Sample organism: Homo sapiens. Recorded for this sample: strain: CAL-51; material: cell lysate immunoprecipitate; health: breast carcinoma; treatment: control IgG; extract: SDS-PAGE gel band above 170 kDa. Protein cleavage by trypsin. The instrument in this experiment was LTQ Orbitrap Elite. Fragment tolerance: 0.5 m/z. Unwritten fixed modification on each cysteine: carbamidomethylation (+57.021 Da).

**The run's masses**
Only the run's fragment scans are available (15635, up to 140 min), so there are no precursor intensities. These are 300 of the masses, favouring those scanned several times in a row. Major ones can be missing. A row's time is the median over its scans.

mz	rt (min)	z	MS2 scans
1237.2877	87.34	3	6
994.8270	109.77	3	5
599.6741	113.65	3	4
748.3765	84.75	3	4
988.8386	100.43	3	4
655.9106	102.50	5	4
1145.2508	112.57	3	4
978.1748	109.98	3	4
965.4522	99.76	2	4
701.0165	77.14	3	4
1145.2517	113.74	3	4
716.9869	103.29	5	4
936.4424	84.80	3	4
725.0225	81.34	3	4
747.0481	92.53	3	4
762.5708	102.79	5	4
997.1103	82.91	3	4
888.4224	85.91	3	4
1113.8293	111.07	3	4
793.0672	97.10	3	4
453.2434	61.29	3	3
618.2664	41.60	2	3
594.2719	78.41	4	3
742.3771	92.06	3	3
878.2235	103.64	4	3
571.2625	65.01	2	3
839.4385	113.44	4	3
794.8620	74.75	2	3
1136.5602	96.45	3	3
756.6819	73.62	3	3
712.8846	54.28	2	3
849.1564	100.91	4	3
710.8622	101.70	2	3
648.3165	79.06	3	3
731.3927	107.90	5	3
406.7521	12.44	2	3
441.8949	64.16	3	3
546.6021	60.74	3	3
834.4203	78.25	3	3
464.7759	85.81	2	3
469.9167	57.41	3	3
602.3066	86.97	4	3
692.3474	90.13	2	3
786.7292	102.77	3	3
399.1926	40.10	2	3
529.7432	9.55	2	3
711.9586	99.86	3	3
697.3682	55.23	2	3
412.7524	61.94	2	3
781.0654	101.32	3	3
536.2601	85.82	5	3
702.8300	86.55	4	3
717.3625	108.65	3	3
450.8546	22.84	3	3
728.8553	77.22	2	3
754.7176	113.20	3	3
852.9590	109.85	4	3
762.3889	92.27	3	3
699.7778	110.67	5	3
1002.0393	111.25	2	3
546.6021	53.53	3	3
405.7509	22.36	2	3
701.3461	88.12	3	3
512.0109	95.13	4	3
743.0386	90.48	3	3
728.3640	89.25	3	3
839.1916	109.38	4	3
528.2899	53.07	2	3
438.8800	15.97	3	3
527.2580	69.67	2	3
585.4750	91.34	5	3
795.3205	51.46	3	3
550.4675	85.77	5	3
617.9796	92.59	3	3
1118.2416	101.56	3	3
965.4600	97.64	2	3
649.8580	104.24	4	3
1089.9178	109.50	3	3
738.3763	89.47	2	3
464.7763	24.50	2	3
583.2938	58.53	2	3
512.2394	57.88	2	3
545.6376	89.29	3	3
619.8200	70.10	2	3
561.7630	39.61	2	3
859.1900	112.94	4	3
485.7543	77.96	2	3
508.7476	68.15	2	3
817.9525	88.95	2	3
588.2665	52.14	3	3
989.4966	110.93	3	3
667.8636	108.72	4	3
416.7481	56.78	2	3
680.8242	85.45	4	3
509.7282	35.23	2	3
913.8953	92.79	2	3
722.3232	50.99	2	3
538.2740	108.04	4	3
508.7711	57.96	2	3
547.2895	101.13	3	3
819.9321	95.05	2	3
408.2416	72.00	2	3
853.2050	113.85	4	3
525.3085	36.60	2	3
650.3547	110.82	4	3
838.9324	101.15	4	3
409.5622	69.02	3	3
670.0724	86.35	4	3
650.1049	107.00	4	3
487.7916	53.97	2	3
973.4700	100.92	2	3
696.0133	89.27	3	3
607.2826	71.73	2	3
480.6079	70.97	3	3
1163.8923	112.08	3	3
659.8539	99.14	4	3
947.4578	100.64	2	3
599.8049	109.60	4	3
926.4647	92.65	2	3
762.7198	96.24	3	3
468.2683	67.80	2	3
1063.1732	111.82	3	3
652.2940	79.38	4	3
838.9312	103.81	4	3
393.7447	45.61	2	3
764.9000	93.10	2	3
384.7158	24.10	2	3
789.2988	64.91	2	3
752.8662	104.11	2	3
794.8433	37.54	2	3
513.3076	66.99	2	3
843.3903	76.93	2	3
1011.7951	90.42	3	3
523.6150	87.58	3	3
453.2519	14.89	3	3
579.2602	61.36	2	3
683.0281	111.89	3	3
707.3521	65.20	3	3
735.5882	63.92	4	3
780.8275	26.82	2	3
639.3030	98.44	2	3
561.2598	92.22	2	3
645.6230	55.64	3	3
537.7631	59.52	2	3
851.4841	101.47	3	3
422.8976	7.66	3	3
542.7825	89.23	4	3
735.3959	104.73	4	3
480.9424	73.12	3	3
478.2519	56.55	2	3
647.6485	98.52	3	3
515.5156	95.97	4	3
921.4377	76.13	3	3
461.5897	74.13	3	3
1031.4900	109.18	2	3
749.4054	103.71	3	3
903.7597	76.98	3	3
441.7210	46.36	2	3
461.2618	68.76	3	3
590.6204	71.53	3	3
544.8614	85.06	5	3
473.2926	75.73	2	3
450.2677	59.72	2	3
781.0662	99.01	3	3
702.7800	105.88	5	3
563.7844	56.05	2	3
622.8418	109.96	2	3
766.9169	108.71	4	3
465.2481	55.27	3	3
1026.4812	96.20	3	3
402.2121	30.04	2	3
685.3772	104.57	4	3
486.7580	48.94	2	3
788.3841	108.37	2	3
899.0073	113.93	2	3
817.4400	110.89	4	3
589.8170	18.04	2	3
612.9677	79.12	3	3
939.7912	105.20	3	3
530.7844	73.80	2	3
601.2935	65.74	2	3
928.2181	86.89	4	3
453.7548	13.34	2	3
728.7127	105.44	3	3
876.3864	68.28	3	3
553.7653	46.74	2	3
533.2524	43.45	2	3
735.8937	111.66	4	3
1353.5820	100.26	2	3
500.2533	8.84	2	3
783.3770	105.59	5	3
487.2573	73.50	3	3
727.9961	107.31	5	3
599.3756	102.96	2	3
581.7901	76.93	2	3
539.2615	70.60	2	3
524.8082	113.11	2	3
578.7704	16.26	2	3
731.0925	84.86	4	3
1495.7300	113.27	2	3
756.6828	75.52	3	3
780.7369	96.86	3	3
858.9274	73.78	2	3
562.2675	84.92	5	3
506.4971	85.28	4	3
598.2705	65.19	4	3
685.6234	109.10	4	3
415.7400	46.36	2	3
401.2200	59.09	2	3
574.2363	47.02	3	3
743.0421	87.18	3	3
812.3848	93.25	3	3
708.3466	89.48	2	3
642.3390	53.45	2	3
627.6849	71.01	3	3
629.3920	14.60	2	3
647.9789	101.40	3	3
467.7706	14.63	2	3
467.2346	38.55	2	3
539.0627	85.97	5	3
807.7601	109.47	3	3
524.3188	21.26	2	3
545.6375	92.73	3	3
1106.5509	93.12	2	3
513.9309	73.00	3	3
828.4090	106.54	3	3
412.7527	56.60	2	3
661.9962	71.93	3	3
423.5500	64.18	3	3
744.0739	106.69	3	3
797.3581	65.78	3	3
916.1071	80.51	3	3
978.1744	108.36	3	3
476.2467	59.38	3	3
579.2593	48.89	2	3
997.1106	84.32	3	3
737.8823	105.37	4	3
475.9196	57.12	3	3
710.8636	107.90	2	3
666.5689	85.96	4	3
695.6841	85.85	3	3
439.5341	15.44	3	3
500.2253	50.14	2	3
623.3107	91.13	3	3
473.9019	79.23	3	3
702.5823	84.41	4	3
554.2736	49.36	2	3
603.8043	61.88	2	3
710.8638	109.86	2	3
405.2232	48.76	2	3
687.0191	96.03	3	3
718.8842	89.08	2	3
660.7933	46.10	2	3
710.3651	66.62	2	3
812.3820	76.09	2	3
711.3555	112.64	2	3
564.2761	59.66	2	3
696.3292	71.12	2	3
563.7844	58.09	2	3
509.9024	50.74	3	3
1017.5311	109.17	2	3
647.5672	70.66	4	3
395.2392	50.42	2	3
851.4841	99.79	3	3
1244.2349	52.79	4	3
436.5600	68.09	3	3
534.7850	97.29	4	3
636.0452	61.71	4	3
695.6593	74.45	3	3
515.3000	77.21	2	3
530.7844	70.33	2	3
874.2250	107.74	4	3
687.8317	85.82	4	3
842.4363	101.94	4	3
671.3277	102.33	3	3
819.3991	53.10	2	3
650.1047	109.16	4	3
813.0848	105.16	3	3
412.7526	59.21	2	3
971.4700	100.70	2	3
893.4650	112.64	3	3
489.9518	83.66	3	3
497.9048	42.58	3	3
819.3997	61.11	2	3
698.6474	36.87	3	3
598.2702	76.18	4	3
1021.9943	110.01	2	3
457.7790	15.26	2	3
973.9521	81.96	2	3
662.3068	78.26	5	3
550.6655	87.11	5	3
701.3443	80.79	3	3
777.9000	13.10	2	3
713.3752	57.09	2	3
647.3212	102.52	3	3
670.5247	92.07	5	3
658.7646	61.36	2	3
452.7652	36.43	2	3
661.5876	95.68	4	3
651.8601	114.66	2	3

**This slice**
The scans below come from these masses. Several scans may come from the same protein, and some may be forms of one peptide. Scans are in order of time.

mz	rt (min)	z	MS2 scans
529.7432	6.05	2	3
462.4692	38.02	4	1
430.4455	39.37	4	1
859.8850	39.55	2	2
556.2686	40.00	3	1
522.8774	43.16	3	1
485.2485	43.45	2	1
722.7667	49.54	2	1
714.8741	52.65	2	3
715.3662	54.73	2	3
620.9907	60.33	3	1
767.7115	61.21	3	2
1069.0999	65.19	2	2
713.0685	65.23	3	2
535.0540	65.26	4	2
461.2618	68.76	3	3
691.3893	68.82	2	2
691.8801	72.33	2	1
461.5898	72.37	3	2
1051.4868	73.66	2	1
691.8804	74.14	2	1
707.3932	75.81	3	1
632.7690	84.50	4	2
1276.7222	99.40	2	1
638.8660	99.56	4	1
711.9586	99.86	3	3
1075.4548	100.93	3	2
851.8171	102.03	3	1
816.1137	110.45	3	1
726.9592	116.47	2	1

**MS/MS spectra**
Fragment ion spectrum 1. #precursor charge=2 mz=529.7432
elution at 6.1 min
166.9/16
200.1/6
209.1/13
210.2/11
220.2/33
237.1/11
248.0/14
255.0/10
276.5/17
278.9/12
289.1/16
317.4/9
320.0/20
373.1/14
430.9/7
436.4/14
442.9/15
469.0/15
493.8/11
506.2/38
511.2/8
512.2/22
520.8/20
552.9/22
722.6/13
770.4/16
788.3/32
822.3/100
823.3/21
Peak identities:
m/z 289.1: y2 +NR
m/z 506.2: y4 +GC
m/z 822.3: y7 +TQS
m/z 237.1: b2 +HV
m/z 770.4: b7
m/z 209.1: a2
m/z 520.8: precursor-H2O++
m/z 823.3: y7 iso1
Suggested sequence: HVTQSGCNR
Confidence: good

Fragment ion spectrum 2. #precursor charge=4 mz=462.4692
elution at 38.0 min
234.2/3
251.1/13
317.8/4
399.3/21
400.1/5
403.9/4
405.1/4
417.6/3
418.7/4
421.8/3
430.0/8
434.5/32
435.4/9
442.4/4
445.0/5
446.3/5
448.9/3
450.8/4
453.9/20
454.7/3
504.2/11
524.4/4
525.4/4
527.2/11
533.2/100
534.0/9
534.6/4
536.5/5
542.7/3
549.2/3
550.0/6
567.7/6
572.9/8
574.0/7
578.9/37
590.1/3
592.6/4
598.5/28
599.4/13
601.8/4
Peak identities:
m/z 549.2: y4
m/z 598.5: y9++
m/z 399.3: y9+++
m/z 504.2: y12+++ +GEK
m/z 533.2: y13+++ +S
m/z 578.9: y14+++ +H
m/z 251.1: b2 +IH
m/z 524.4: b5 +SGE
Suggested sequence: IHSGEKPYECPNCKK
Confidence: firm

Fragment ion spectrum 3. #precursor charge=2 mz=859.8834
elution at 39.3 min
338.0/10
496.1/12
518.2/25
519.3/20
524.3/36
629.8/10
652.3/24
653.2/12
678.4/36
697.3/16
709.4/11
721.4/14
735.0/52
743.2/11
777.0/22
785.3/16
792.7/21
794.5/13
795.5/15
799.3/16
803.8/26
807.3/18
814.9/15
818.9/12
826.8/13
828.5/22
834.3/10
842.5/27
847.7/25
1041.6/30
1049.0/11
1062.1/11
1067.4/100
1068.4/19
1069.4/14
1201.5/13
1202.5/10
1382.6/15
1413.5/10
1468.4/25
Peak identities:
m/z 518.2: y4
m/z 678.4: y5 +C
m/z 807.3: y6 +E
m/z 1067.4: y8 +PY
m/z 735.0: y12++
m/z 524.3: b5
m/z 652.3: b6 +K
m/z 1041.6: b9 +PYE
m/z 1201.5: b10 +C
m/z 794.5: y13-H2O++
m/z 721.4: a7
m/z 653.2: b6 iso1
m/z 1068.4: y8 iso1
m/z 1202.5: b10 iso1
Suggested sequence: IHSGEKPYECPNCK
Confidence: firm

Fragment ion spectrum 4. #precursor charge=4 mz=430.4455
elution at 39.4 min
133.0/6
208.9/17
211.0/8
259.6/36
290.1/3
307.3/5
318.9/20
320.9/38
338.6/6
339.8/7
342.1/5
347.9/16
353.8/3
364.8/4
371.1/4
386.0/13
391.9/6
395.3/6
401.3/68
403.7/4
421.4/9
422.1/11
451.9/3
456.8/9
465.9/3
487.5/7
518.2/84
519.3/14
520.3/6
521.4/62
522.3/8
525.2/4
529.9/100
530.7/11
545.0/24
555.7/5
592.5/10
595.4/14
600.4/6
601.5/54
Peak identities:
m/z 307.3: y2 +CK
m/z 421.4: y3 +N
m/z 518.2: y4 +P
m/z 259.6: y4++
m/z 456.8: b8++
m/z 521.4: b9++ +E
m/z 347.9: b9+++
m/z 601.5: b10++ +C
m/z 401.3: b10+++
m/z 290.1: y2-NH3
m/z 592.5: b10-H2O++
m/z 519.3: y4 iso1
Suggested sequence: IHSGEKPYECPNCK
Confidence: firm

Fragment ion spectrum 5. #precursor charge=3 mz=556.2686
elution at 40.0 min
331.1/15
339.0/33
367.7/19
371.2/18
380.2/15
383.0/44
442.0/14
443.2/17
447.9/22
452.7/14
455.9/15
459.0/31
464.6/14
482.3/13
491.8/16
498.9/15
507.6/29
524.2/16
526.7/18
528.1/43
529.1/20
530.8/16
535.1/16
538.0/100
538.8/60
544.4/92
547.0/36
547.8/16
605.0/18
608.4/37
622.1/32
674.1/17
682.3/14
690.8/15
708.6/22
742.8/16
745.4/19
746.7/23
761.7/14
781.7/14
Peak identities:
m/z 745.4: y7
m/z 526.7: y10++ +GSY
m/z 682.3: y13++ +SHS
m/z 528.1: b4
m/z 380.2: b7++ +SGS
m/z 608.4: b11-H2O++
Suggested sequence: RFSHSGSYSSHISSK
Confidence: good

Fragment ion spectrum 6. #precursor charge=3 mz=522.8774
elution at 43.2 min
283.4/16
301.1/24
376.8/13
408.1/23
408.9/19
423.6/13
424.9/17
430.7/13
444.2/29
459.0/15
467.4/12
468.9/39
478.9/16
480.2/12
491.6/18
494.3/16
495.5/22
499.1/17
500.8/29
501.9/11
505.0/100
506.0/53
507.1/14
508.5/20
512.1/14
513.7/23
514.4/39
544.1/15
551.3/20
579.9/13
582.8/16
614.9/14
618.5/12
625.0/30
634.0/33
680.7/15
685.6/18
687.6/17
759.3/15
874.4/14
Peak identities:
m/z 551.3: y5
m/z 634.0: y10++
m/z 468.9: y11+++ +H
m/z 301.1: b2 +YH
m/z 444.2: b6++
m/z 508.5: b7++ +E
m/z 544.1: b8++ +A
m/z 579.9: b9++ +A
Suggested sequence: YHCHECEAAFSR
Confidence: good

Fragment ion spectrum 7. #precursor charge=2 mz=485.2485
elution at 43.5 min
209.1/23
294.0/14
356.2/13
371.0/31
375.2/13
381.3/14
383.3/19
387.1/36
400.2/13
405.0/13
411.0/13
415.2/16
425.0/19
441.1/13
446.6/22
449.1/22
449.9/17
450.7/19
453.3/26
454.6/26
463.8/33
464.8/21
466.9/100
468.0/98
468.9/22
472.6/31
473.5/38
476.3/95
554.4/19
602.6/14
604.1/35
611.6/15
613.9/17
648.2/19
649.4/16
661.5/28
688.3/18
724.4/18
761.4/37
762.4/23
Peak identities:
m/z 375.2: y3 +EAR
m/z 648.2: y5 +CL
m/z 761.4: y6 +L
m/z 381.3: y6++
m/z 209.1: b2 +AH
m/z 724.4: b6
m/z 476.3: precursor-H2O++
m/z 762.4: y6 iso1
Suggested sequence: AHLCLEAR
Confidence: firm

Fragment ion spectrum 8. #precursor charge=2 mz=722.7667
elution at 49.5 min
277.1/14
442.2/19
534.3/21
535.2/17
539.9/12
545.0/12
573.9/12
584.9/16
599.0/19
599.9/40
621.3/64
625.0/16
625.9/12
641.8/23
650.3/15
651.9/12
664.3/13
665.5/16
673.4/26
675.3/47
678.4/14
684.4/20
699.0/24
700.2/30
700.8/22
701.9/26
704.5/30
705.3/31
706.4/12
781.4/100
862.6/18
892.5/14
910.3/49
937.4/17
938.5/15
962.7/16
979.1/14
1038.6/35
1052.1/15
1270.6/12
Peak identities:
m/z 621.3: y5
m/z 781.4: y6 +C
m/z 910.3: y7 +E
m/z 1038.6: y8 +Q
m/z 599.9: y9++ +C
m/z 664.3: b5
m/z 1270.6: b10
Suggested sequence: MDCQECPEGYR
Confidence: firm

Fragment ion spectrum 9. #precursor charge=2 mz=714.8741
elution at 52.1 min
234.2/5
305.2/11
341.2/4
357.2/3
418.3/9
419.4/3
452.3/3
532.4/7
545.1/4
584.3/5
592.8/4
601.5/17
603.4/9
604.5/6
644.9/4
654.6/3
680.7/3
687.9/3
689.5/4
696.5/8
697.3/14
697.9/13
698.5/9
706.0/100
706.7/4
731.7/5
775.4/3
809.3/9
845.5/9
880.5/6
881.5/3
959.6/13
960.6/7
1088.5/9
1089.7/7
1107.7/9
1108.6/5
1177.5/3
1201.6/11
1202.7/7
Peak identities:
m/z 234.2: y2 +SK
m/z 305.2: y3 +A
m/z 418.3: y4 +L
m/z 532.4: y5 +N
m/z 603.4: y6 +A
m/z 845.5: y8 +NQ
m/z 959.6: y9 +N
m/z 1088.5: y10 +E
m/z 545.1: y10++
m/z 1201.6: y11 +L
m/z 601.5: y11++
m/z 341.2: b3 +QVL
m/z 584.3: b5 +EN
m/z 452.3: b4-H2O
m/z 880.5: b8-NH3
m/z 1107.7: b10-NH3
m/z 1177.5: b11-H2O
m/z 706.0: precursor-H2O++
m/z 419.4: y4 iso1
m/z 881.5: b8-NH3 iso1
m/z 960.6: y9 iso1
m/z 1089.7: y10 iso1
m/z 1108.6: b10-NH3 iso1
m/z 1202.7: y11 iso1
Suggested sequence: QVLENNQANLASK
Confidence: firm

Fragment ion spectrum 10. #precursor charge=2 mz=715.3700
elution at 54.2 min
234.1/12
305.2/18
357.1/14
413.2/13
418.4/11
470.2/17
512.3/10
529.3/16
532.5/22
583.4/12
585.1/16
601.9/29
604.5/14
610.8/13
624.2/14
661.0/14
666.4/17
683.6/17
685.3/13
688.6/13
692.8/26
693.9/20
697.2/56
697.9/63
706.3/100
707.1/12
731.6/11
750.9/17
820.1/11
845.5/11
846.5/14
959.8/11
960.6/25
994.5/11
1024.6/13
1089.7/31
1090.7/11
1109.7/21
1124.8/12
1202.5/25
Relative to scan 9, this peptide measures about 0.99 Da heavier. Shared peaks include that scan's y2, y3, y4, y5, y8 and y11++.
Peak identities:
m/z 234.1: y2 +SK
m/z 305.2: y3 +A
m/z 418.4: y4 +L
m/z 532.5: y5 +N
m/z 731.6: y7 +QA
m/z 845.5: y8 +N
m/z 960.6: y9 +N[Deamidated]
m/z 1089.7: y10 +E
m/z 1202.5: y11 +L
m/z 601.9: y11++
m/z 470.2: b4
m/z 994.5: b9-H2O
m/z 706.3: precursor-H2O++
m/z 1090.7: y10 iso1
Suggested sequence: QVLEN[Deamidated]NQANLASK
Confidence: tentative
Could also be: QVLENN[Deamidated]QANLASK - speculative; QVLENNQAN[Deamidated]LASK - speculative

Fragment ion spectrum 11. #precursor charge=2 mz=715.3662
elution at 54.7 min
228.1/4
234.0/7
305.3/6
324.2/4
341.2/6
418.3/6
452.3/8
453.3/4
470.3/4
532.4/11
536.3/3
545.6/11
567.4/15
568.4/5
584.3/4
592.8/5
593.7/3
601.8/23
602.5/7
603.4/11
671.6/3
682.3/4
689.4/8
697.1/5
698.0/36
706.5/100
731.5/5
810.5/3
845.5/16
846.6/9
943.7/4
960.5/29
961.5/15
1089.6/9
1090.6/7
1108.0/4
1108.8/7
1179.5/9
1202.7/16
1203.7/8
Peak identities:
m/z 305.3: y3 +ASK
m/z 418.3: y4 +L
m/z 532.4: y5 +N
m/z 603.4: y6 +A
m/z 731.5: y7 +Q
m/z 845.5: y8 +N
m/z 960.5: y9 +N[Deamidated]
m/z 1089.6: y10 +E
m/z 545.6: y10++
m/z 1202.7: y11 +L
m/z 601.8: y11++
m/z 228.1: b2 +QV
m/z 341.2: b3 +L
m/z 470.3: b4 +E
m/z 536.3: y10-H2O++
m/z 324.2: b3-NH3
m/z 452.3: b4-H2O
m/z 567.4: b5-H2O
m/z 682.3: b6-NH3
m/z 810.5: b7-NH3
m/z 1179.5: b11-NH3
m/z 706.5: precursor-H2O++
m/z 846.6: y8 iso1
m/z 961.5: y9 iso1
m/z 1090.6: y10 iso1
m/z 1203.7: y11 iso1
Suggested sequence: QVLEN[Deamidated]NQANLASK
Confidence: tentative
Could also be: QVLENN[Deamidated]QANLASK - tentative

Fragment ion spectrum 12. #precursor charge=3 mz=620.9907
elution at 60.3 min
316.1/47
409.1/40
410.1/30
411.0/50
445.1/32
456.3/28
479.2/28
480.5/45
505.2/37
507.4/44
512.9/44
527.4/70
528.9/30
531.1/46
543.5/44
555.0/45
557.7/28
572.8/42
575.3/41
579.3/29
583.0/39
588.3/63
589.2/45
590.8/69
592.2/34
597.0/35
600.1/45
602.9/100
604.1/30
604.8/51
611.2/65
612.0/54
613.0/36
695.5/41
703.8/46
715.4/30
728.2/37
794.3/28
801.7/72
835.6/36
Peak identities:
m/z 456.3: y4
m/z 555.0: y5 +V
m/z 543.5: y10++
m/z 602.9: b6
m/z 801.7: y15++ or b16++
m/z 604.1: b6 iso1
Suggested sequence: TGTLTEDGLDVM[Oxidation]GVVPLK
Confidence: good

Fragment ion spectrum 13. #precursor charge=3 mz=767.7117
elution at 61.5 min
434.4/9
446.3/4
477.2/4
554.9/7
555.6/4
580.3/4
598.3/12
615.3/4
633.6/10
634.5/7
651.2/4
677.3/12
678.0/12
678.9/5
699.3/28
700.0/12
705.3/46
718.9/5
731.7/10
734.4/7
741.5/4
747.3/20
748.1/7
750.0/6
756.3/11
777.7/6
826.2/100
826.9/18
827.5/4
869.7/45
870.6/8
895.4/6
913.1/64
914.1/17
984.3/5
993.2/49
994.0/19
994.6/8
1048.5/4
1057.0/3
Peak identities:
m/z 434.4: y7++
m/z 554.9: y10++ +PGS
m/z 598.3: y11++ +S
m/z 633.6: y12++ +A
m/z 677.3: y13++ +S
m/z 777.7: y15++ +SL
m/z 826.2: y16++ +P
m/z 869.7: y17++ +S
m/z 913.1: y18++ +S
m/z 993.2: y19++ +C
m/z 1057.0: y20++ +Q
m/z 705.3: y20+++
m/z 477.2: b4
m/z 651.2: b6 +SS
m/z 994.6: y9-NH3
Suggested sequence: TSQCSSPSLSASPGSPTRPQIR
Confidence: firm

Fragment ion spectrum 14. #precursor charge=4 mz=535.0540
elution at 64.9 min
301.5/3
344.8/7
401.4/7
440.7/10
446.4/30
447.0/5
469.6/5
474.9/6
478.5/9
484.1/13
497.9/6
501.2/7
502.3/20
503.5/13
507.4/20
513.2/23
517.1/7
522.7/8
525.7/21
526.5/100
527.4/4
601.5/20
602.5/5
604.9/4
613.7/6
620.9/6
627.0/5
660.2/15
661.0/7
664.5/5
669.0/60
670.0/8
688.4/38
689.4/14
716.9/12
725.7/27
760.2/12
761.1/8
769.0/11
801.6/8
Peak identities:
m/z 502.3: y4
m/z 601.5: y5 +V
m/z 688.4: y6 +S
m/z 344.8: y6++
m/z 801.6: y7 +L
m/z 401.4: y7++
m/z 604.9: b10++
m/z 669.0: b11++ +Q
m/z 446.4: b11+++
m/z 725.7: b12++ +L
m/z 769.0: b13++ +S
m/z 513.2: b13+++
m/z 760.2: b13-H2O++
m/z 602.5: y5 iso1
m/z 689.4: y6 iso1
Suggested sequence: QKIENKPLQEQLSVNQIK
Confidence: firm

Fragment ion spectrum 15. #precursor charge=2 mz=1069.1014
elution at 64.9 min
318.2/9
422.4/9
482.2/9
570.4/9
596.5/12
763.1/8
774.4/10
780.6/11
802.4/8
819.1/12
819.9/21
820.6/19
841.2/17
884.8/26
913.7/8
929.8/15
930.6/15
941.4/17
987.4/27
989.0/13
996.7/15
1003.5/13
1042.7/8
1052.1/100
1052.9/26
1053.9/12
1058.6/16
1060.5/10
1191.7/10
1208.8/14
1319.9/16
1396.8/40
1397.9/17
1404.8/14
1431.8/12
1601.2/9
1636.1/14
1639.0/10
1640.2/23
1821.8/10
Peak identities:
m/z 929.8: y8
m/z 1058.6: y9 +E
m/z 1396.8: y12 +PLQ
m/z 763.1: y13++ +K
m/z 1639.0: y14 +N
m/z 884.8: y15++ +E
m/z 941.4: y16++ +I
m/z 1208.8: b10
m/z 1636.1: b14
m/z 482.2: b4-NH3
m/z 596.5: b5-NH3
m/z 820.6: b7-H2O
m/z 1191.7: b10-NH3
m/z 1319.9: b11-NH3
m/z 1431.8: b12-H2O
m/z 1060.5: precursor-H2O++
m/z 1397.9: y12 iso1
Suggested sequence: QKIENKPLQEQLSVNQIK
Confidence: good

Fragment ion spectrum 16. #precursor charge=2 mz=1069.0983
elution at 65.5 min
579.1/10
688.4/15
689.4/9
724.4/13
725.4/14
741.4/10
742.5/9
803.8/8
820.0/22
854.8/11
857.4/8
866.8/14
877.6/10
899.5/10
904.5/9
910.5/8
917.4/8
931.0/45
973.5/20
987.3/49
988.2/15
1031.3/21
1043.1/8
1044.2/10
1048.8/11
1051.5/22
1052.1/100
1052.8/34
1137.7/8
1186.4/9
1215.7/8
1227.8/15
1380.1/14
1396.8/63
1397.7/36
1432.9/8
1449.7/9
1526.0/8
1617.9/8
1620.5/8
Peak identities:
m/z 688.4: y6
m/z 1396.8: y12
m/z 820.0: y14++ +NK
m/z 741.4: b6
m/z 1449.7: b12
m/z 725.4: b12++
m/z 724.4: b6-NH3
m/z 1432.9: b12-NH3
m/z 1617.9: b14-H2O
m/z 1397.7: y12 iso1
Suggested sequence: QKIENKPLQEQLSVNQIK
Confidence: tentative

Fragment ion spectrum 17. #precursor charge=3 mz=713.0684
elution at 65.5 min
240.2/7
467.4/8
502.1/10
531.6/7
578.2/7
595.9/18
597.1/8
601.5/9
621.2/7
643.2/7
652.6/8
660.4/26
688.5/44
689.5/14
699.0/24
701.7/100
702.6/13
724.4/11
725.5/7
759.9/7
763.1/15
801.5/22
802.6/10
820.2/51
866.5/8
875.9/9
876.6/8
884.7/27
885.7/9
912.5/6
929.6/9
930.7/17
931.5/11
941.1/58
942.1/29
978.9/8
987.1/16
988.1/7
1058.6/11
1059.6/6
Same neutral mass as scan 14, at another charge. Recurring here: scan 14's y5, y6 and y7.
Peak identities:
m/z 601.5: y5
m/z 688.5: y6 +S
m/z 801.5: y7 +L
m/z 929.6: y8 +Q
m/z 1058.6: y9 +E
m/z 699.0: y12++ +PLQ
m/z 763.1: y13++ +K
m/z 820.2: y14++ +N
m/z 884.7: y15++ +E
m/z 941.1: y16++ +I
m/z 912.5: y8-NH3
m/z 240.2: b2-NH3
m/z 724.4: b6-NH3
m/z 595.9: b10-H2O++
m/z 759.9: b13-H2O++
m/z 866.5: b15-H2O++
m/z 930.7: b16-H2O++
m/z 987.1: b17-H2O++
m/z 689.5: y6 iso1
m/z 802.6: y7 iso1
m/z 1059.6: y9 iso1
Suggested sequence: QKIENKPLQEQLSVNQIK
Confidence: firm

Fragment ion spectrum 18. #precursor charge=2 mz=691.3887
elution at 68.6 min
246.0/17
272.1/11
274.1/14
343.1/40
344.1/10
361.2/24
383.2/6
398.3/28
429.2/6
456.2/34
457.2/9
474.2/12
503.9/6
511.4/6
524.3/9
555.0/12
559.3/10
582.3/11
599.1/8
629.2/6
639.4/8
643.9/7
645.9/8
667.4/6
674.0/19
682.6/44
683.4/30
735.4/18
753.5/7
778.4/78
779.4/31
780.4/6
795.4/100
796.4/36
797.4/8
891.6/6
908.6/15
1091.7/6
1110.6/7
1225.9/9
Peak identities:
m/z 272.1: y2 +PR
m/z 599.1: y5 +NGR
m/z 795.4: y7 +PV
m/z 398.3: y7++
m/z 908.6: y8 +I
m/z 511.4: y9++ +L
m/z 555.0: y10++ +S
m/z 274.1: b2 +CI
m/z 361.2: b3 +S
m/z 474.2: b4 +L
m/z 1110.6: b10
m/z 582.3: y5-NH3
m/z 778.4: y7-NH3
m/z 891.6: y8-NH3
m/z 1091.7: y10-NH3
m/z 343.1: b3-H2O
m/z 456.2: b4-H2O
m/z 667.4: b6-NH3
m/z 246.0: a2
m/z 559.3: a5
m/z 682.6: precursor-H2O++
m/z 457.2: b4-H2O iso1
m/z 779.4: y7-NH3 iso1
m/z 796.4: y7 iso1
Suggested sequence: CISLIPVNGRPR
Confidence: firm

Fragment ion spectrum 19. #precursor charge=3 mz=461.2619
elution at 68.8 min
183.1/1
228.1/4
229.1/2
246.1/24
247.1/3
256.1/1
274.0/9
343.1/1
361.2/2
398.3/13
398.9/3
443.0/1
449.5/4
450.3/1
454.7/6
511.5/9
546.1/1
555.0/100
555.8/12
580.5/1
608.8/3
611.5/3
The same neutral mass as scan 18, in a different charge state and at about the same time. The peaks in common include that scan's b2, b3, y7++, y9++ and y10++.
Peak identities:
m/z 398.3: y7++
m/z 454.7: y8++ +I
m/z 511.5: y9++ +L
m/z 555.0: y10++ +S
m/z 611.5: y11++ +I
m/z 274.0: b2 +CI
m/z 361.2: b3 +S
m/z 449.5: b8++
m/z 246.1: a2
Suggested sequence: CISLIPVNGRPR
Confidence: firm

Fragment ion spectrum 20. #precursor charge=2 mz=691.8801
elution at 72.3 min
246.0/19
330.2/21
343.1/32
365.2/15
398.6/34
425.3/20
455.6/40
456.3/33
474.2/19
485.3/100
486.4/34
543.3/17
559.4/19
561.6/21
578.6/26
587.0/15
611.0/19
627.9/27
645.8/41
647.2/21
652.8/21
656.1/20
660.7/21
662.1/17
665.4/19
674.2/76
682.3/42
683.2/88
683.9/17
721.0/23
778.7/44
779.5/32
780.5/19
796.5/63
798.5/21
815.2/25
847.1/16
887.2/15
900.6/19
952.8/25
Peak identities:
m/z 485.3: y4
m/z 796.5: y7 +PVN[Deamidated]
m/z 398.6: y7++
m/z 455.6: y8++ +I
m/z 474.2: b4
m/z 343.1: b3-H2O
m/z 456.3: b4-H2O
m/z 246.0: a2
m/z 559.4: a5
m/z 683.2: precursor-H2O++
m/z 486.4: y4 iso1
Suggested sequence: CISLIPVN[Deamidated]GRPR
Confidence: speculative

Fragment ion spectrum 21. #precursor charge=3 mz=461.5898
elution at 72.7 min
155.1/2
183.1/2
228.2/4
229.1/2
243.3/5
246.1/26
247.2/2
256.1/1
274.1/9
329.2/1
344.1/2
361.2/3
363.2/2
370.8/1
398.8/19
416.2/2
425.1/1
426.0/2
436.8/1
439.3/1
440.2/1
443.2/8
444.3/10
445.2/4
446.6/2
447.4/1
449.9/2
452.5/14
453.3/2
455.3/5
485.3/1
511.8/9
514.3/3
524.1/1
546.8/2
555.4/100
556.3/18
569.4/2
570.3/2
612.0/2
Compared with scan 19, this peptide measures about 0.98 Da heavier. Shared peaks include scan 19's b2, b3, b8++, y9++, y10++ and y11++.
Peak identities:
m/z 243.3: y4++
m/z 398.8: y7++ +PVN[Deamidated]
m/z 455.3: y8++ +I
m/z 511.8: y9++ +L
m/z 555.4: y10++ +S
m/z 612.0: y11++ +I
m/z 274.1: b2 +CI
m/z 361.2: b3 +S
m/z 449.9: b8++
m/z 569.4: b5-H2O
m/z 246.1: a2
Suggested sequence: CISLIPVN[Deamidated]GRPR
Confidence: good

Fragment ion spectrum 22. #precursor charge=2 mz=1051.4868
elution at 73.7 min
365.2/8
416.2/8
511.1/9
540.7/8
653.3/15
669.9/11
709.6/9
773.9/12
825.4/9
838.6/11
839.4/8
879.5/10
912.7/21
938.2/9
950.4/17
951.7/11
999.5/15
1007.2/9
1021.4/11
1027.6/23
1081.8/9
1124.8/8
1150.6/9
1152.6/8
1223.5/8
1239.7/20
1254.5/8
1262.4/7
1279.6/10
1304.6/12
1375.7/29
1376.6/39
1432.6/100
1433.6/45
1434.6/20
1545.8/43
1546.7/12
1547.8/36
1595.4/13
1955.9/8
Peak identities:
m/z 879.5: y8
m/z 950.4: y9 +A
m/z 1375.7: y13
m/z 1432.6: y14 +G
m/z 1545.8: y15 +L
m/z 773.9: y15++
m/z 1152.6: b11
m/z 1223.5: b12 +A
m/z 653.3: b6-NH3
m/z 416.2: a4
m/z 1433.6: y14 iso1
m/z 1546.7: y15 iso1
Suggested sequence: EGQEILGPEAQADEAGCTVK
Confidence: good

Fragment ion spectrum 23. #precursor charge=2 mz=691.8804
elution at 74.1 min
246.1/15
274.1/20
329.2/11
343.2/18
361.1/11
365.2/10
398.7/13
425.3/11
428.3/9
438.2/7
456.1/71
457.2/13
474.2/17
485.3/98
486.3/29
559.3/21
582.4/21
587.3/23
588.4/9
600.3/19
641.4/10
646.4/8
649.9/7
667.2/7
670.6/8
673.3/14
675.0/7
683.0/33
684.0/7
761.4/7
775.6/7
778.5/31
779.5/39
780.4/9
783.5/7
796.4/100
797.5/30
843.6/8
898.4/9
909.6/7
The same neutral mass as scan 21, in a different charge state. Recurring here: that scan's b2, b3 and y7++.
Peak identities:
m/z 428.3: y3 +RPR
m/z 485.3: y4 +G
m/z 600.3: y5 +N[Deamidated]
m/z 796.4: y7 +PV
m/z 398.7: y7++
m/z 909.6: y8 +I
m/z 274.1: b2 +CI
m/z 361.1: b3 +S
m/z 474.2: b4 +L
m/z 587.3: b5 +I
m/z 783.5: b7 +PV
m/z 898.4: b8 +N[Deamidated]
m/z 582.4: y5-H2O
m/z 343.2: b3-H2O
m/z 456.1: b4-H2O
m/z 246.1: a2
m/z 559.3: a5
m/z 683.0: precursor-H2O++
m/z 457.2: b4-H2O iso1
m/z 486.3: y4 iso1
m/z 588.4: b5 iso1
m/z 797.5: y7 iso1
Suggested sequence: CISLIPVN[Deamidated]GRPR
Confidence: good

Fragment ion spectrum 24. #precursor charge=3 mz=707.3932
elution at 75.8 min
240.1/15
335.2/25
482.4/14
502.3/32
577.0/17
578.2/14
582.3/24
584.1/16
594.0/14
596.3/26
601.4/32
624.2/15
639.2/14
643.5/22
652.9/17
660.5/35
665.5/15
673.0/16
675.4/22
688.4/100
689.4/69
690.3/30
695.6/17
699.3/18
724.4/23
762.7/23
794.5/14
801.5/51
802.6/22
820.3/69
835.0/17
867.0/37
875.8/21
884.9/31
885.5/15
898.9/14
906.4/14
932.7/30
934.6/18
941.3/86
Relative to scan 17, this peptide measures about 17.03 Da lighter. The peaks in common include that scan's y5, y6, y7, y12++, y14++, y15++ and y16++.
Peak identities:
m/z 502.3: y4
m/z 601.4: y5 +V
m/z 688.4: y6 +S
m/z 801.5: y7 +L
m/z 594.0: y10++ +QEQ
m/z 699.3: y12++ +PL
m/z 820.3: y14++ +NK
m/z 884.9: y15++ +E
m/z 941.3: y16++ +I
m/z 240.1: b2 +[Gln->pyro-Glu]-QK
m/z 482.4: b4 +IE
m/z 596.3: b5 +N
m/z 724.4: b6 +K
m/z 934.6: b8 +PL
m/z 660.5: b11++ +QEQ
m/z 867.0: b15++
m/z 335.2: b3-H2O
m/z 802.6: y7 iso1
Suggested sequence: [Gln->pyro-Glu]-QKIENKPLQEQLSVNQIK
Confidence: firm

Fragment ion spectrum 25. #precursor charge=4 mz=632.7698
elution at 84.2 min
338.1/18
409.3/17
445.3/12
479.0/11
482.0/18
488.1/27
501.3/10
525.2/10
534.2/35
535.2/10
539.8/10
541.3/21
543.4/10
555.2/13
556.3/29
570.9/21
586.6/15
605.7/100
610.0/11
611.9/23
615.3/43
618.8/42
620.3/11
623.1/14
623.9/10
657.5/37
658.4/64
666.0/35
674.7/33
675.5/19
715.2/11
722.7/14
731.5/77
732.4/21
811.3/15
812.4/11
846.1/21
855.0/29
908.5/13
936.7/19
Peak identities:
m/z 338.1: y2 +YR
m/z 409.3: y3 +A
m/z 556.3: y4 +F
m/z 657.5: y5 +T
m/z 534.2: y8++ +CSY
m/z 674.7: b11++
m/z 731.5: b12++ +L
m/z 488.1: b12+++
m/z 811.3: b13++ +C
m/z 855.0: b14++ +S
m/z 936.7: b15++ +Y
m/z 658.4: b16+++ +T
m/z 620.3: b5-H2O
m/z 666.0: b11-H2O++
m/z 846.1: b14-H2O++
Suggested sequence: HEKNEDNFSCSLCSYTFAYR
Confidence: good

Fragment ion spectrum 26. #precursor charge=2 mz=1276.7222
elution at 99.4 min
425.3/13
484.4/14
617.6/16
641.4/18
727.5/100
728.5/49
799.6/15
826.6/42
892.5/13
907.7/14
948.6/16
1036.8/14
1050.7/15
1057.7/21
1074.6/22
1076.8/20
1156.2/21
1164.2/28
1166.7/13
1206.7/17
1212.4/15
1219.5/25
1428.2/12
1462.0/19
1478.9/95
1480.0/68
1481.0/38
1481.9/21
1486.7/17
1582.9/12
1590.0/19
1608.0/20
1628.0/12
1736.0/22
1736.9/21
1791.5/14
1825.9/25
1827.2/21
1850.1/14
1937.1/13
Peak identities:
m/z 727.5: y6
m/z 826.6: y7 +V
m/z 1166.7: y10 +LQV
m/z 1478.9: y13 +PSQ
m/z 1736.0: y15 +EQ
m/z 617.6: b5
m/z 1074.6: b9
m/z 1628.0: b14
m/z 1825.9: b16 +VV
m/z 484.4: y4-H2O
m/z 1590.0: y14-NH3
m/z 799.6: b7-H2O
m/z 1057.7: b9-NH3
m/z 728.5: y6 iso1
m/z 1480.0: y13 iso1
m/z 1736.9: y15 iso1
Suggested sequence: IIINYSLEQPSQLQVVPQNLKK
Confidence: good

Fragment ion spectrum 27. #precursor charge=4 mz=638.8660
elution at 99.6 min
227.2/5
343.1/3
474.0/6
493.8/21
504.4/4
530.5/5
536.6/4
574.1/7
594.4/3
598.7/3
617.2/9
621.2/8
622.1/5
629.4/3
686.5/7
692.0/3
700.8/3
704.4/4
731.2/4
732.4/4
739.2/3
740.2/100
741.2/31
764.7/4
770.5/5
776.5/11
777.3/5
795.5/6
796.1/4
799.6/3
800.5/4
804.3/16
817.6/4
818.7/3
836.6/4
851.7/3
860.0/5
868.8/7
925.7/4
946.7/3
Peak identities:
m/z 925.7: y8
m/z 740.2: y13++
m/z 493.8: y13+++
m/z 804.3: y14++ +Q
m/z 617.2: y16+++ +LE
m/z 776.5: y20+++
m/z 227.2: b2 +II
m/z 704.4: b6
m/z 817.6: b7 +L
m/z 946.7: b8 +E
m/z 686.5: b6-H2O
m/z 799.6: b7-H2O
m/z 800.5: b7-NH3
m/z 621.2: b11-H2O++
m/z 818.7: b7 iso1
Suggested sequence: IIINYSLEQPSQLQVVPQNLKK
Confidence: good

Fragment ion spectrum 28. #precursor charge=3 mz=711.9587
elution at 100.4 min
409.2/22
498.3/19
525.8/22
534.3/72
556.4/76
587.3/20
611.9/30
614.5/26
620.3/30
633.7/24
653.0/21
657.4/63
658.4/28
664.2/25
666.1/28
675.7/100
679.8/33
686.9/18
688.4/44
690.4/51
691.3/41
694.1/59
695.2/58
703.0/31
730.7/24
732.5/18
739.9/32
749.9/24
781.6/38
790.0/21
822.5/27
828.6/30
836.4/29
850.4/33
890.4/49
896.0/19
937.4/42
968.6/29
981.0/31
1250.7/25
Relative to scan 25, this peptide measures about 394.20 Da lighter. Shared peaks include scan 25's y3, y4 and y5. Moved by the same mass, divided by the ion's charge: scan 25's b13++ to 614.5 (b10++ here).
Peak identities:
m/z 409.2: y3 +AYR
m/z 556.4: y4 +F
m/z 657.4: y5 +T
m/z 620.3: b5
m/z 614.5: b10++
m/z 790.0: b13++ +SYT
m/z 1250.7: y10-NH3
m/z 822.5: y13-H2O++
m/z 534.3: y8++ or b9++
m/z 658.4: y5 iso1
Suggested sequence: NEDNFSCSLCSYTFAYR
Confidence: good

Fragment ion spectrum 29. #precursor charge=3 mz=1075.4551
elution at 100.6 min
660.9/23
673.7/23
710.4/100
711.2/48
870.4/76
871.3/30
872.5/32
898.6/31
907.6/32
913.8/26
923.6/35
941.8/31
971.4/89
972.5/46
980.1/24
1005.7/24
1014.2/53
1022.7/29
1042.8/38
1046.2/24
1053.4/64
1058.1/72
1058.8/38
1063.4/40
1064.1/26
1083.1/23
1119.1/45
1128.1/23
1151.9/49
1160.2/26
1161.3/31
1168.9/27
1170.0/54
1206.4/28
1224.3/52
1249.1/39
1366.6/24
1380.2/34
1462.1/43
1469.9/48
Peak identities:
m/z 710.4: y5
m/z 870.4: y6 +C
m/z 971.4: y7 +T
m/z 1058.8: y18++
m/z 1249.1: y21++ +HDE
m/z 1469.9: y26++
m/z 1224.3: b12
m/z 1206.4: b12-H2O
m/z 1005.7: b20-H2O++
m/z 1168.9: b23-H2O++
m/z 1014.2: b20++ or y27+++
m/z 711.2: y5 iso1
m/z 871.3: y6 iso1
Suggested sequence: QGTPEASGHDEN[Deamidated]GTPDAFSQLLTCPYCDR
Confidence: fair
Could also be: QGTPEASGHDENGTPDAFSQ[Deamidated]LLTCPYCDR - speculative

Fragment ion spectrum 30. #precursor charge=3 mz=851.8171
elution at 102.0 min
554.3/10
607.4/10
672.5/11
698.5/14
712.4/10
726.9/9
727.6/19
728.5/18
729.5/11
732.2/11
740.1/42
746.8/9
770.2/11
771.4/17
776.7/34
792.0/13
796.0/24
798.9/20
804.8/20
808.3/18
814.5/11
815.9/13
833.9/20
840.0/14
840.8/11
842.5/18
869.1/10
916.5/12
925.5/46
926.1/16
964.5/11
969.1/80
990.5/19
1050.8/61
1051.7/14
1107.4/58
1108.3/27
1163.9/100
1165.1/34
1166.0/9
Peak identities:
m/z 740.1: y13++
m/z 804.8: y14++ +Q
m/z 869.1: y15++ +E
m/z 925.5: y16++ +L
m/z 969.1: y17++ +S
m/z 1050.8: y18++ +Y
m/z 1107.4: y19++ +N
m/z 1163.9: y20++ +I
m/z 776.7: y20+++
m/z 814.5: b14++ or y21+++
Suggested sequence: IIINYSLEQPSQLQVVPQN[Deamidated]LKK
Confidence: speculative
Could also be: IIINYSLEQPSQLQVVPQ[Deamidated]NLKK - speculative; IIINYSLEQ[Deamidated]PSQLQVVPQNLKK - speculative; IIINYSLEQPSQLQ[Deamidated]VVPQNLKK - speculative

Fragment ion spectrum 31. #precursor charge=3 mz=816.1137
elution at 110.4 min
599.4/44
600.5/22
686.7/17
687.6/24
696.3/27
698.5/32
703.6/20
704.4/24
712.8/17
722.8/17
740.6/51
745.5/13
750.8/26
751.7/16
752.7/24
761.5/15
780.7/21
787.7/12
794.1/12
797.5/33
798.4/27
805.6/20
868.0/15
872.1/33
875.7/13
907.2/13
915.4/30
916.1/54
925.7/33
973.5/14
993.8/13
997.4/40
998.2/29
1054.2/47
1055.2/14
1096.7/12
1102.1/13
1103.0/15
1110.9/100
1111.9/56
Peak identities:
m/z 599.4: y5
m/z 698.5: y6 +V
m/z 797.5: y7 +V
m/z 925.7: y8 +Q
m/z 872.1: y15++
m/z 997.4: y17++ +YS
m/z 1054.2: y18++ +N
m/z 1110.9: y19++ +I
m/z 704.4: b6
m/z 1096.7: b9 +LE[Cation:Na]Q
m/z 761.5: b13++
m/z 752.7: b13-H2O++
m/z 600.5: y5 iso1
Suggested sequence: IIINYSLEQPSQLQVVPQNLK + a sodium ion in place of a proton (+21.982 Da) (site open)
Confidence: good

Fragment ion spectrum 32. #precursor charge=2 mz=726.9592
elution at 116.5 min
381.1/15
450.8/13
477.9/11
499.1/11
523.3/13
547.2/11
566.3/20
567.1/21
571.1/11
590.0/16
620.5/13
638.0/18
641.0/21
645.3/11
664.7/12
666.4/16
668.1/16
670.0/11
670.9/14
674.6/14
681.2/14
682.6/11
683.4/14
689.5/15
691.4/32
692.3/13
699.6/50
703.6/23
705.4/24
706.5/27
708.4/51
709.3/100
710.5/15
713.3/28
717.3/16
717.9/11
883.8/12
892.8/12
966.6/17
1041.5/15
Peak identities:
m/z 699.6: y6
m/z 499.1: y9++ +LAL
m/z 966.6: b9
m/z 717.9: precursor-H2O++
Suggested sequence: LETILALLVALQR
Confidence: good

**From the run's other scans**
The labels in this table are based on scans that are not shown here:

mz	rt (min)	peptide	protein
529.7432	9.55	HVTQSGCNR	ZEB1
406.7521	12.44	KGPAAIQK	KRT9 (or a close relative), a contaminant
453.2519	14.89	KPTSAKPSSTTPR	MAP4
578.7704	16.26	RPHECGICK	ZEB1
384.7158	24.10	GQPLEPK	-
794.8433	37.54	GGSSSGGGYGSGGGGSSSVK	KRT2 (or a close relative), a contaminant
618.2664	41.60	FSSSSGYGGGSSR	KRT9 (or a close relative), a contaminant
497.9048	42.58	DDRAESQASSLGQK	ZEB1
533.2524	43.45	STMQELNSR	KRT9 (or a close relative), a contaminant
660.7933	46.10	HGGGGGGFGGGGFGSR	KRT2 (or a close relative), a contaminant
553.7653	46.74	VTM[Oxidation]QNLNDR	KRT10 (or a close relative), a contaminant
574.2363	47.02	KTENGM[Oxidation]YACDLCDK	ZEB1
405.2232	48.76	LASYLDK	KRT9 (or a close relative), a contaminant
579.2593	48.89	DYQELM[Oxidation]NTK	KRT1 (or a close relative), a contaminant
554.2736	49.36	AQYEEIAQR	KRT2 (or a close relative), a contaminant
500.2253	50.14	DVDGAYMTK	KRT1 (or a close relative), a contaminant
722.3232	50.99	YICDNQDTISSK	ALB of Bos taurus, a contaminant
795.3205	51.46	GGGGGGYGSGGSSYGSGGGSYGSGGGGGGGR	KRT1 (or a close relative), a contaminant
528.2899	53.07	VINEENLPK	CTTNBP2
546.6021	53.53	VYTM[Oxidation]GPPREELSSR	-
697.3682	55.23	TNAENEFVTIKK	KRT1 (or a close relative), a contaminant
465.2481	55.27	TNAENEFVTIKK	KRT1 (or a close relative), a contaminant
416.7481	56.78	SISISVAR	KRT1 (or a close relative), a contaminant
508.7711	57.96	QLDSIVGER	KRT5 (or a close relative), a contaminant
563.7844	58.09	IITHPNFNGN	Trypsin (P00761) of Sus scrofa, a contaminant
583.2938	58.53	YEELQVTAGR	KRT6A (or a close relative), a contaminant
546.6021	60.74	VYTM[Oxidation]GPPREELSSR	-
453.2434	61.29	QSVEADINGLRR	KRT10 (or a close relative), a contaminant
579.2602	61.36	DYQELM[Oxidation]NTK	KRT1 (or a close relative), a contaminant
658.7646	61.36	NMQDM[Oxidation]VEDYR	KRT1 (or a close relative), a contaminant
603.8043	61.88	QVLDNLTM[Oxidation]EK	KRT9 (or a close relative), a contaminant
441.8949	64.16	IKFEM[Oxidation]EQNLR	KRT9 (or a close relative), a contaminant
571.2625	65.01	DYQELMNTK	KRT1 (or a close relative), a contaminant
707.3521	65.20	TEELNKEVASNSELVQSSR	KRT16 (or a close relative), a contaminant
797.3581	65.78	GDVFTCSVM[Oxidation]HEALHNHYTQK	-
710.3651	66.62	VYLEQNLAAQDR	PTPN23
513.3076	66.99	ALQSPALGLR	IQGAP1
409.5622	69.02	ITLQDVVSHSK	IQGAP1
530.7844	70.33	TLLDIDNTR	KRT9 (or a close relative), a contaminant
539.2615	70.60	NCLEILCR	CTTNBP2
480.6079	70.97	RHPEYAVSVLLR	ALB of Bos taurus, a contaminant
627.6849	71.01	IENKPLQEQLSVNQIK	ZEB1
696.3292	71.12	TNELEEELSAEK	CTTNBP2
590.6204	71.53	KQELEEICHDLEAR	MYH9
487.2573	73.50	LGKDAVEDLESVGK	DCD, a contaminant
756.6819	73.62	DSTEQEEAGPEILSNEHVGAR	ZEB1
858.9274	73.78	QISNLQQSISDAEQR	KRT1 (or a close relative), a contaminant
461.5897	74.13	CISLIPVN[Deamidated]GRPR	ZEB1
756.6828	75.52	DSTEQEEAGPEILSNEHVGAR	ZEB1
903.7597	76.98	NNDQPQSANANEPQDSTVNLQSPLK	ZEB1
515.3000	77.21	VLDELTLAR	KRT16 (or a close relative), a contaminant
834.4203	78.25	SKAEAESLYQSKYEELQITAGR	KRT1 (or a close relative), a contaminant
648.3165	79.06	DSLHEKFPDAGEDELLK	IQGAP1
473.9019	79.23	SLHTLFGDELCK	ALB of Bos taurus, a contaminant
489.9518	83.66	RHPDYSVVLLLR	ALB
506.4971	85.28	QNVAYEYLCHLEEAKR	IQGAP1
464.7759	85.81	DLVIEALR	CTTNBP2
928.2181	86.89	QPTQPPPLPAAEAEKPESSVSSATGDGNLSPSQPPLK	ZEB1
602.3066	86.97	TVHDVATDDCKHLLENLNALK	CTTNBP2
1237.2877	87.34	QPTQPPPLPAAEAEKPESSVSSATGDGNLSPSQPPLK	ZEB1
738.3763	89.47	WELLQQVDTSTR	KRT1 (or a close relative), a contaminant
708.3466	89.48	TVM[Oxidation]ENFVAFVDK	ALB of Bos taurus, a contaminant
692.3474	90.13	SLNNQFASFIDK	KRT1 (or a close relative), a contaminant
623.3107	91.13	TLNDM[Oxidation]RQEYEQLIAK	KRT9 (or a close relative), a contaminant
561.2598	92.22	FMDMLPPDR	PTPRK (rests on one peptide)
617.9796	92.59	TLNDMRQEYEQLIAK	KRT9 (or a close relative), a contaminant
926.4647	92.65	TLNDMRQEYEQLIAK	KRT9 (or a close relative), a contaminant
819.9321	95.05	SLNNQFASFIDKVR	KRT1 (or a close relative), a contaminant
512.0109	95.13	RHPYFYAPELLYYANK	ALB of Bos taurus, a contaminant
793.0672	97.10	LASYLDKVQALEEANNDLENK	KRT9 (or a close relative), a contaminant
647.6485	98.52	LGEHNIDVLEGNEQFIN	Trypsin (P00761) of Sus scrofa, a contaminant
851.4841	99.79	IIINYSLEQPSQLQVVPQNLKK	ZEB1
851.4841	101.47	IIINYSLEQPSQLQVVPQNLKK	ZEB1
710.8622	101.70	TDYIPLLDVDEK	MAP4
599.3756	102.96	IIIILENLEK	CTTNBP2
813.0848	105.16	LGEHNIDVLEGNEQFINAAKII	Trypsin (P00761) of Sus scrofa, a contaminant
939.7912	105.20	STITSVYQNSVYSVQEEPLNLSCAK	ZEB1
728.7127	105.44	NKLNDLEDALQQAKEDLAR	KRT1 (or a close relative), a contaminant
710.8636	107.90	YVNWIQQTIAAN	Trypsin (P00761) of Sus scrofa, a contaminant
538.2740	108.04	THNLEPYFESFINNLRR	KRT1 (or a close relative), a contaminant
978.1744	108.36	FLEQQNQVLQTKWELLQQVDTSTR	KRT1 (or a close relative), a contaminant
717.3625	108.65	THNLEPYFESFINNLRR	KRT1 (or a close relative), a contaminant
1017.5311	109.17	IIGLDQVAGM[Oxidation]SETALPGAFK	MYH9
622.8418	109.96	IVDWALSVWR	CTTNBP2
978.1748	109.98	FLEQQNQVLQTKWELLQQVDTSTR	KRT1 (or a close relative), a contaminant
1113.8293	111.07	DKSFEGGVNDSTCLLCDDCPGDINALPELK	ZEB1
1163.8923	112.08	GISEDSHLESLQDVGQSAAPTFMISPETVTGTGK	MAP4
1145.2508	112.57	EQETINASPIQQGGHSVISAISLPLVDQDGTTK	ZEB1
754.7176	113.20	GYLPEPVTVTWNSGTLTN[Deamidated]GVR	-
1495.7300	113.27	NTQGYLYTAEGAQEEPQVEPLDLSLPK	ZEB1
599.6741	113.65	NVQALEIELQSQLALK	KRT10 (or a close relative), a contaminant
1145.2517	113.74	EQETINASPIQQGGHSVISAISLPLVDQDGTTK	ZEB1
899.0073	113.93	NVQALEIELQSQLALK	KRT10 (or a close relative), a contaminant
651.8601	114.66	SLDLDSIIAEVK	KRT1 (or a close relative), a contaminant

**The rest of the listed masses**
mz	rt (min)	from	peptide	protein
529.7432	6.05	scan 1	HVTQSGCNR	ZEB1
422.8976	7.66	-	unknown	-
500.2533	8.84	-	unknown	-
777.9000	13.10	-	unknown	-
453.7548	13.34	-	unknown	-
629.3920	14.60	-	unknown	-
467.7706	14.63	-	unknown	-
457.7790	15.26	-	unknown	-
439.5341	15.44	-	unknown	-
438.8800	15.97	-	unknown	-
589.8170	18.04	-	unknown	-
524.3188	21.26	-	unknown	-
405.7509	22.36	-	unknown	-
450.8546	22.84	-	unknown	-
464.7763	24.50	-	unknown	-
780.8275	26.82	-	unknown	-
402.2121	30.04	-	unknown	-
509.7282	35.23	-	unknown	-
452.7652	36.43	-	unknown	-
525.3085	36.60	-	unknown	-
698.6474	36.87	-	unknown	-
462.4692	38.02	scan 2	IHSGEKPYECPNCKK	ZEB1 (or a close relative)
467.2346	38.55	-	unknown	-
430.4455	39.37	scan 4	IHSGEKPYECPNCK	ZEB1 (or a close relative)
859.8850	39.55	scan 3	IHSGEKPYECPNCK	ZEB1 (or a close relative)
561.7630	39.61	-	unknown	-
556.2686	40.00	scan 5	RFSHSGSYSSHISSK	ZEB1 (or a close relative)
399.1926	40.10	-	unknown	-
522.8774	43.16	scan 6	YHCHECEAAFSR	ZNF423
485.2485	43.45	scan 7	AHLCLEAR	KDM5C
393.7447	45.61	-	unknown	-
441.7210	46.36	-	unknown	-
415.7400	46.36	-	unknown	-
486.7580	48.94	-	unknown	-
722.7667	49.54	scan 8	MDCQECPEGYR	FLNA
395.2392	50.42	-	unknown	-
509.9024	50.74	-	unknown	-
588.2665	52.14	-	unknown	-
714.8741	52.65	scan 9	QVLENNQANLASK	ZEB1
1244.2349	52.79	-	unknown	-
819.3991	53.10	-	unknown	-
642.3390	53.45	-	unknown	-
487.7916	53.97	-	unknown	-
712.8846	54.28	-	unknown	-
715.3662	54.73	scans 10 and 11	QVLEN[Deamidated]NQANLASK (site uncertain)	ZEB1
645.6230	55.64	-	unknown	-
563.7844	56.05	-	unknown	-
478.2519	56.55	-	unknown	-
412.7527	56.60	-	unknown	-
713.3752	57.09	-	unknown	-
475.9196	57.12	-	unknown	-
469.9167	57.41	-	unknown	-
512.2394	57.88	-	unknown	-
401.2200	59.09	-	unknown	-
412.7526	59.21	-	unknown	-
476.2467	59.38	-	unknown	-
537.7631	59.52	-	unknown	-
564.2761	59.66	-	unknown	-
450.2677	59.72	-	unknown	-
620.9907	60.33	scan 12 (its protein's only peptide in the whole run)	TGTLTEDGLDVM[Oxidation]GVVPLK	ATP13A2 (rests on one peptide)
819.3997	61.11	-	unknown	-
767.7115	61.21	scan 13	TSQCSSPSLSASPGSPTRPQIR	ZEB1
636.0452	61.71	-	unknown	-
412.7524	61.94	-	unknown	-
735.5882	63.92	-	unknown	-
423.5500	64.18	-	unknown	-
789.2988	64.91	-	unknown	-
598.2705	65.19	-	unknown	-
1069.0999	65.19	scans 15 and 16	QKIENKPLQEQLSVNQIK	ZEB1
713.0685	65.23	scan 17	QKIENKPLQEQLSVNQIK	ZEB1
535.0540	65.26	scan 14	QKIENKPLQEQLSVNQIK	ZEB1
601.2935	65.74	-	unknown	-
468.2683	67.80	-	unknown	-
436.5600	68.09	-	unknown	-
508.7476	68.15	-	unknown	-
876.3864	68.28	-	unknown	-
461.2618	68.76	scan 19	CISLIPVNGRPR	ZEB1
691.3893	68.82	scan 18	CISLIPVNGRPR	ZEB1
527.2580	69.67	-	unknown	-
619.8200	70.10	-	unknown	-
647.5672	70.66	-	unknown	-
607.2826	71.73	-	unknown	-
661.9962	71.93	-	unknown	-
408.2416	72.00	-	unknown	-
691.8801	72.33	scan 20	CISLIPVN[Deamidated]GRPR (only a guess)	ZEB1, if the peptide is right
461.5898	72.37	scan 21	CISLIPVN[Deamidated]GRPR	ZEB1
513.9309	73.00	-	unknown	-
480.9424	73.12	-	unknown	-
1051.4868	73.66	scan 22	EGQEILGPEAQADEAGCTVK	ZEB1
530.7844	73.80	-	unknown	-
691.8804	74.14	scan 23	CISLIPVN[Deamidated]GRPR	ZEB1
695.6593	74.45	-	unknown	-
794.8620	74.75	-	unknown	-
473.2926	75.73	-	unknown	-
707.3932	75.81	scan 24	[Gln->pyro-Glu]-QKIENKPLQEQLSVNQIK	ZEB1
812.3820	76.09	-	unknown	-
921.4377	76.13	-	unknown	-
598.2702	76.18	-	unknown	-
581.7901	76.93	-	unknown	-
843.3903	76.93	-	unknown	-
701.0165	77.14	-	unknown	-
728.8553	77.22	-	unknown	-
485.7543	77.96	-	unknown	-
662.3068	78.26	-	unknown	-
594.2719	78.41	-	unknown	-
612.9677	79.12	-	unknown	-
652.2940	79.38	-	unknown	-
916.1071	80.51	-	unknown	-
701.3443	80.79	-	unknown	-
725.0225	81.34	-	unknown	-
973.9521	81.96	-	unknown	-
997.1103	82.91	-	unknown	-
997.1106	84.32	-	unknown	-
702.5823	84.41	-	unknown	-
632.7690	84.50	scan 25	HEKNEDNFSCSLCSYTFAYR	ZEB1
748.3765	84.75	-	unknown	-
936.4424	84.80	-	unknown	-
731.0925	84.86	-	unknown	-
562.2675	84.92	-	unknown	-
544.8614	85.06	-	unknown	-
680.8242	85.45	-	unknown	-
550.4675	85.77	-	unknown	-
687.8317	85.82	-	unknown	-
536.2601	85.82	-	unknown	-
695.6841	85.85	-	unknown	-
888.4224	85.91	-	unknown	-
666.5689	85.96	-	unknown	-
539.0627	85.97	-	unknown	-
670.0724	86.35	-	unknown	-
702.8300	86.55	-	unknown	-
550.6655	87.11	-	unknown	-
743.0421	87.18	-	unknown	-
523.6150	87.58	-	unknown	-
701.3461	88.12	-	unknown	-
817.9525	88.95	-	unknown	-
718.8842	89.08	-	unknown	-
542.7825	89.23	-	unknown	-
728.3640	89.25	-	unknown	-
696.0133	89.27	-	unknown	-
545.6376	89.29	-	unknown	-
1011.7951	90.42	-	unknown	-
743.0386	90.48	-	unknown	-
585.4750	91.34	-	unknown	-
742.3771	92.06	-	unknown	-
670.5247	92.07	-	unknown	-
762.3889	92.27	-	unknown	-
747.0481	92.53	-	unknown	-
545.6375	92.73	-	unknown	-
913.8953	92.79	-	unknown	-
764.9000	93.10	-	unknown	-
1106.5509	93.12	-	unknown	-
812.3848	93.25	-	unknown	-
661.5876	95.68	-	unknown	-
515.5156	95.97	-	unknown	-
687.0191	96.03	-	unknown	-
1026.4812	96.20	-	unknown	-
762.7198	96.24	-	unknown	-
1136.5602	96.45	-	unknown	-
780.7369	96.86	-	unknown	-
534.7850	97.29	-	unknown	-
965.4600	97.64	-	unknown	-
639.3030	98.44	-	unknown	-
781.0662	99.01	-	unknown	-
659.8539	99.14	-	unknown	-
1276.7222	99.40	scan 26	IIINYSLEQPSQLQVVPQNLKK	ZEB1
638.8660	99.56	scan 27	IIINYSLEQPSQLQVVPQNLKK	ZEB1
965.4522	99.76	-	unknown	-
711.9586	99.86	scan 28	NEDNFSCSLCSYTFAYR	ZEB1
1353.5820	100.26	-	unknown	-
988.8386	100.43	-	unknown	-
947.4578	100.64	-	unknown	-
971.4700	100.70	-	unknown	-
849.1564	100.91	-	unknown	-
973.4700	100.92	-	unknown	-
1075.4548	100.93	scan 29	QGTPEASGHDEN[Deamidated]GTPDAFSQLLTCPYCDR (uncertain)	ZEB1, if the peptide is right
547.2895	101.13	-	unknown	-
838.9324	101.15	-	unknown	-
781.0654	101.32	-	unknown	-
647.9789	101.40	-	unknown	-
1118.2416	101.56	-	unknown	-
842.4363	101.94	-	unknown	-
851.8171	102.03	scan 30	IIINYSLEQPSQLQVVPQN[Deamidated]LKK (only a guess)	ZEB1, if the peptide is right
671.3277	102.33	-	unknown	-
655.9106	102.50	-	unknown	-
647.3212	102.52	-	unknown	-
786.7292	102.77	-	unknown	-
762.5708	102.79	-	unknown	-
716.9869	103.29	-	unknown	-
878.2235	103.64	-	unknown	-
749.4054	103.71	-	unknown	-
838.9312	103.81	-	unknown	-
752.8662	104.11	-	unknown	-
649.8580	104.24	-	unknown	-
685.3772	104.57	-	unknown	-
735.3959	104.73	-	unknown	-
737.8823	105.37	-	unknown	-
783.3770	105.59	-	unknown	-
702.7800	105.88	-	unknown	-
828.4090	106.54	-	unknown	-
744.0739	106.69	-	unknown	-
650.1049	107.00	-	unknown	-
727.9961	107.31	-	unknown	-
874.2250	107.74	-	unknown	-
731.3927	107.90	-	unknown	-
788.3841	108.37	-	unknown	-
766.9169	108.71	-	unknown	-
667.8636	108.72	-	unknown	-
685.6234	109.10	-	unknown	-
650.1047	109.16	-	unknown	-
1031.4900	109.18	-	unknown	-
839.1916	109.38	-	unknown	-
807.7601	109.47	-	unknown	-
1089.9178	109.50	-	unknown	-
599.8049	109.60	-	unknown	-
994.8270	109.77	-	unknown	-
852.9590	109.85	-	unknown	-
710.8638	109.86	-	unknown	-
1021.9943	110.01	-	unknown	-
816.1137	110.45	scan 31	IIINYSLEQPSQLQVVPQNLK with a sodium ion in place of a proton (+21.982 Da); the site is not settled	ZEB1
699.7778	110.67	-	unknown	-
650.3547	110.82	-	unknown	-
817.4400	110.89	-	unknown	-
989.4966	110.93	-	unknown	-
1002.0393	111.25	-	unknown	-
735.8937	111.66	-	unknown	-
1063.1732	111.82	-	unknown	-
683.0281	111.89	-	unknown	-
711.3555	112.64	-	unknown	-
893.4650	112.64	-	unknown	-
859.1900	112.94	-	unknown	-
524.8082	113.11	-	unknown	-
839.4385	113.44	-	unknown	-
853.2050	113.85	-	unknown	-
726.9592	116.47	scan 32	LETILALLVALQR	KDM5C (or a close relative)

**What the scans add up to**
- Scans 1, 2, 3, 4, 5, 9, 10, 11, 13, 14, 15, 17, 18, 19, 21, 22, 23, 24, 25, 26, 27, 28 and 31: 13 peptides of Zinc finger E-box-binding homeobox 1 (ZEB1, P37275). These scans cover residues 89-108, 193-212, 230-238, 261-290, 292-303, 308-347, 427-439 and 473-494 of its 1124 residues. 3 of the peptides could also come from a close relative. Scans 16, 20, 29 and 30 may belong here too.
- Scans 7 and 32: 2 peptides of Lysine-specific demethylase 5C (KDM5C, P41229). These scans cover residues 987-994 and 1255-1267 of its 1560 residues. 1 of the peptides could also come from a close relative.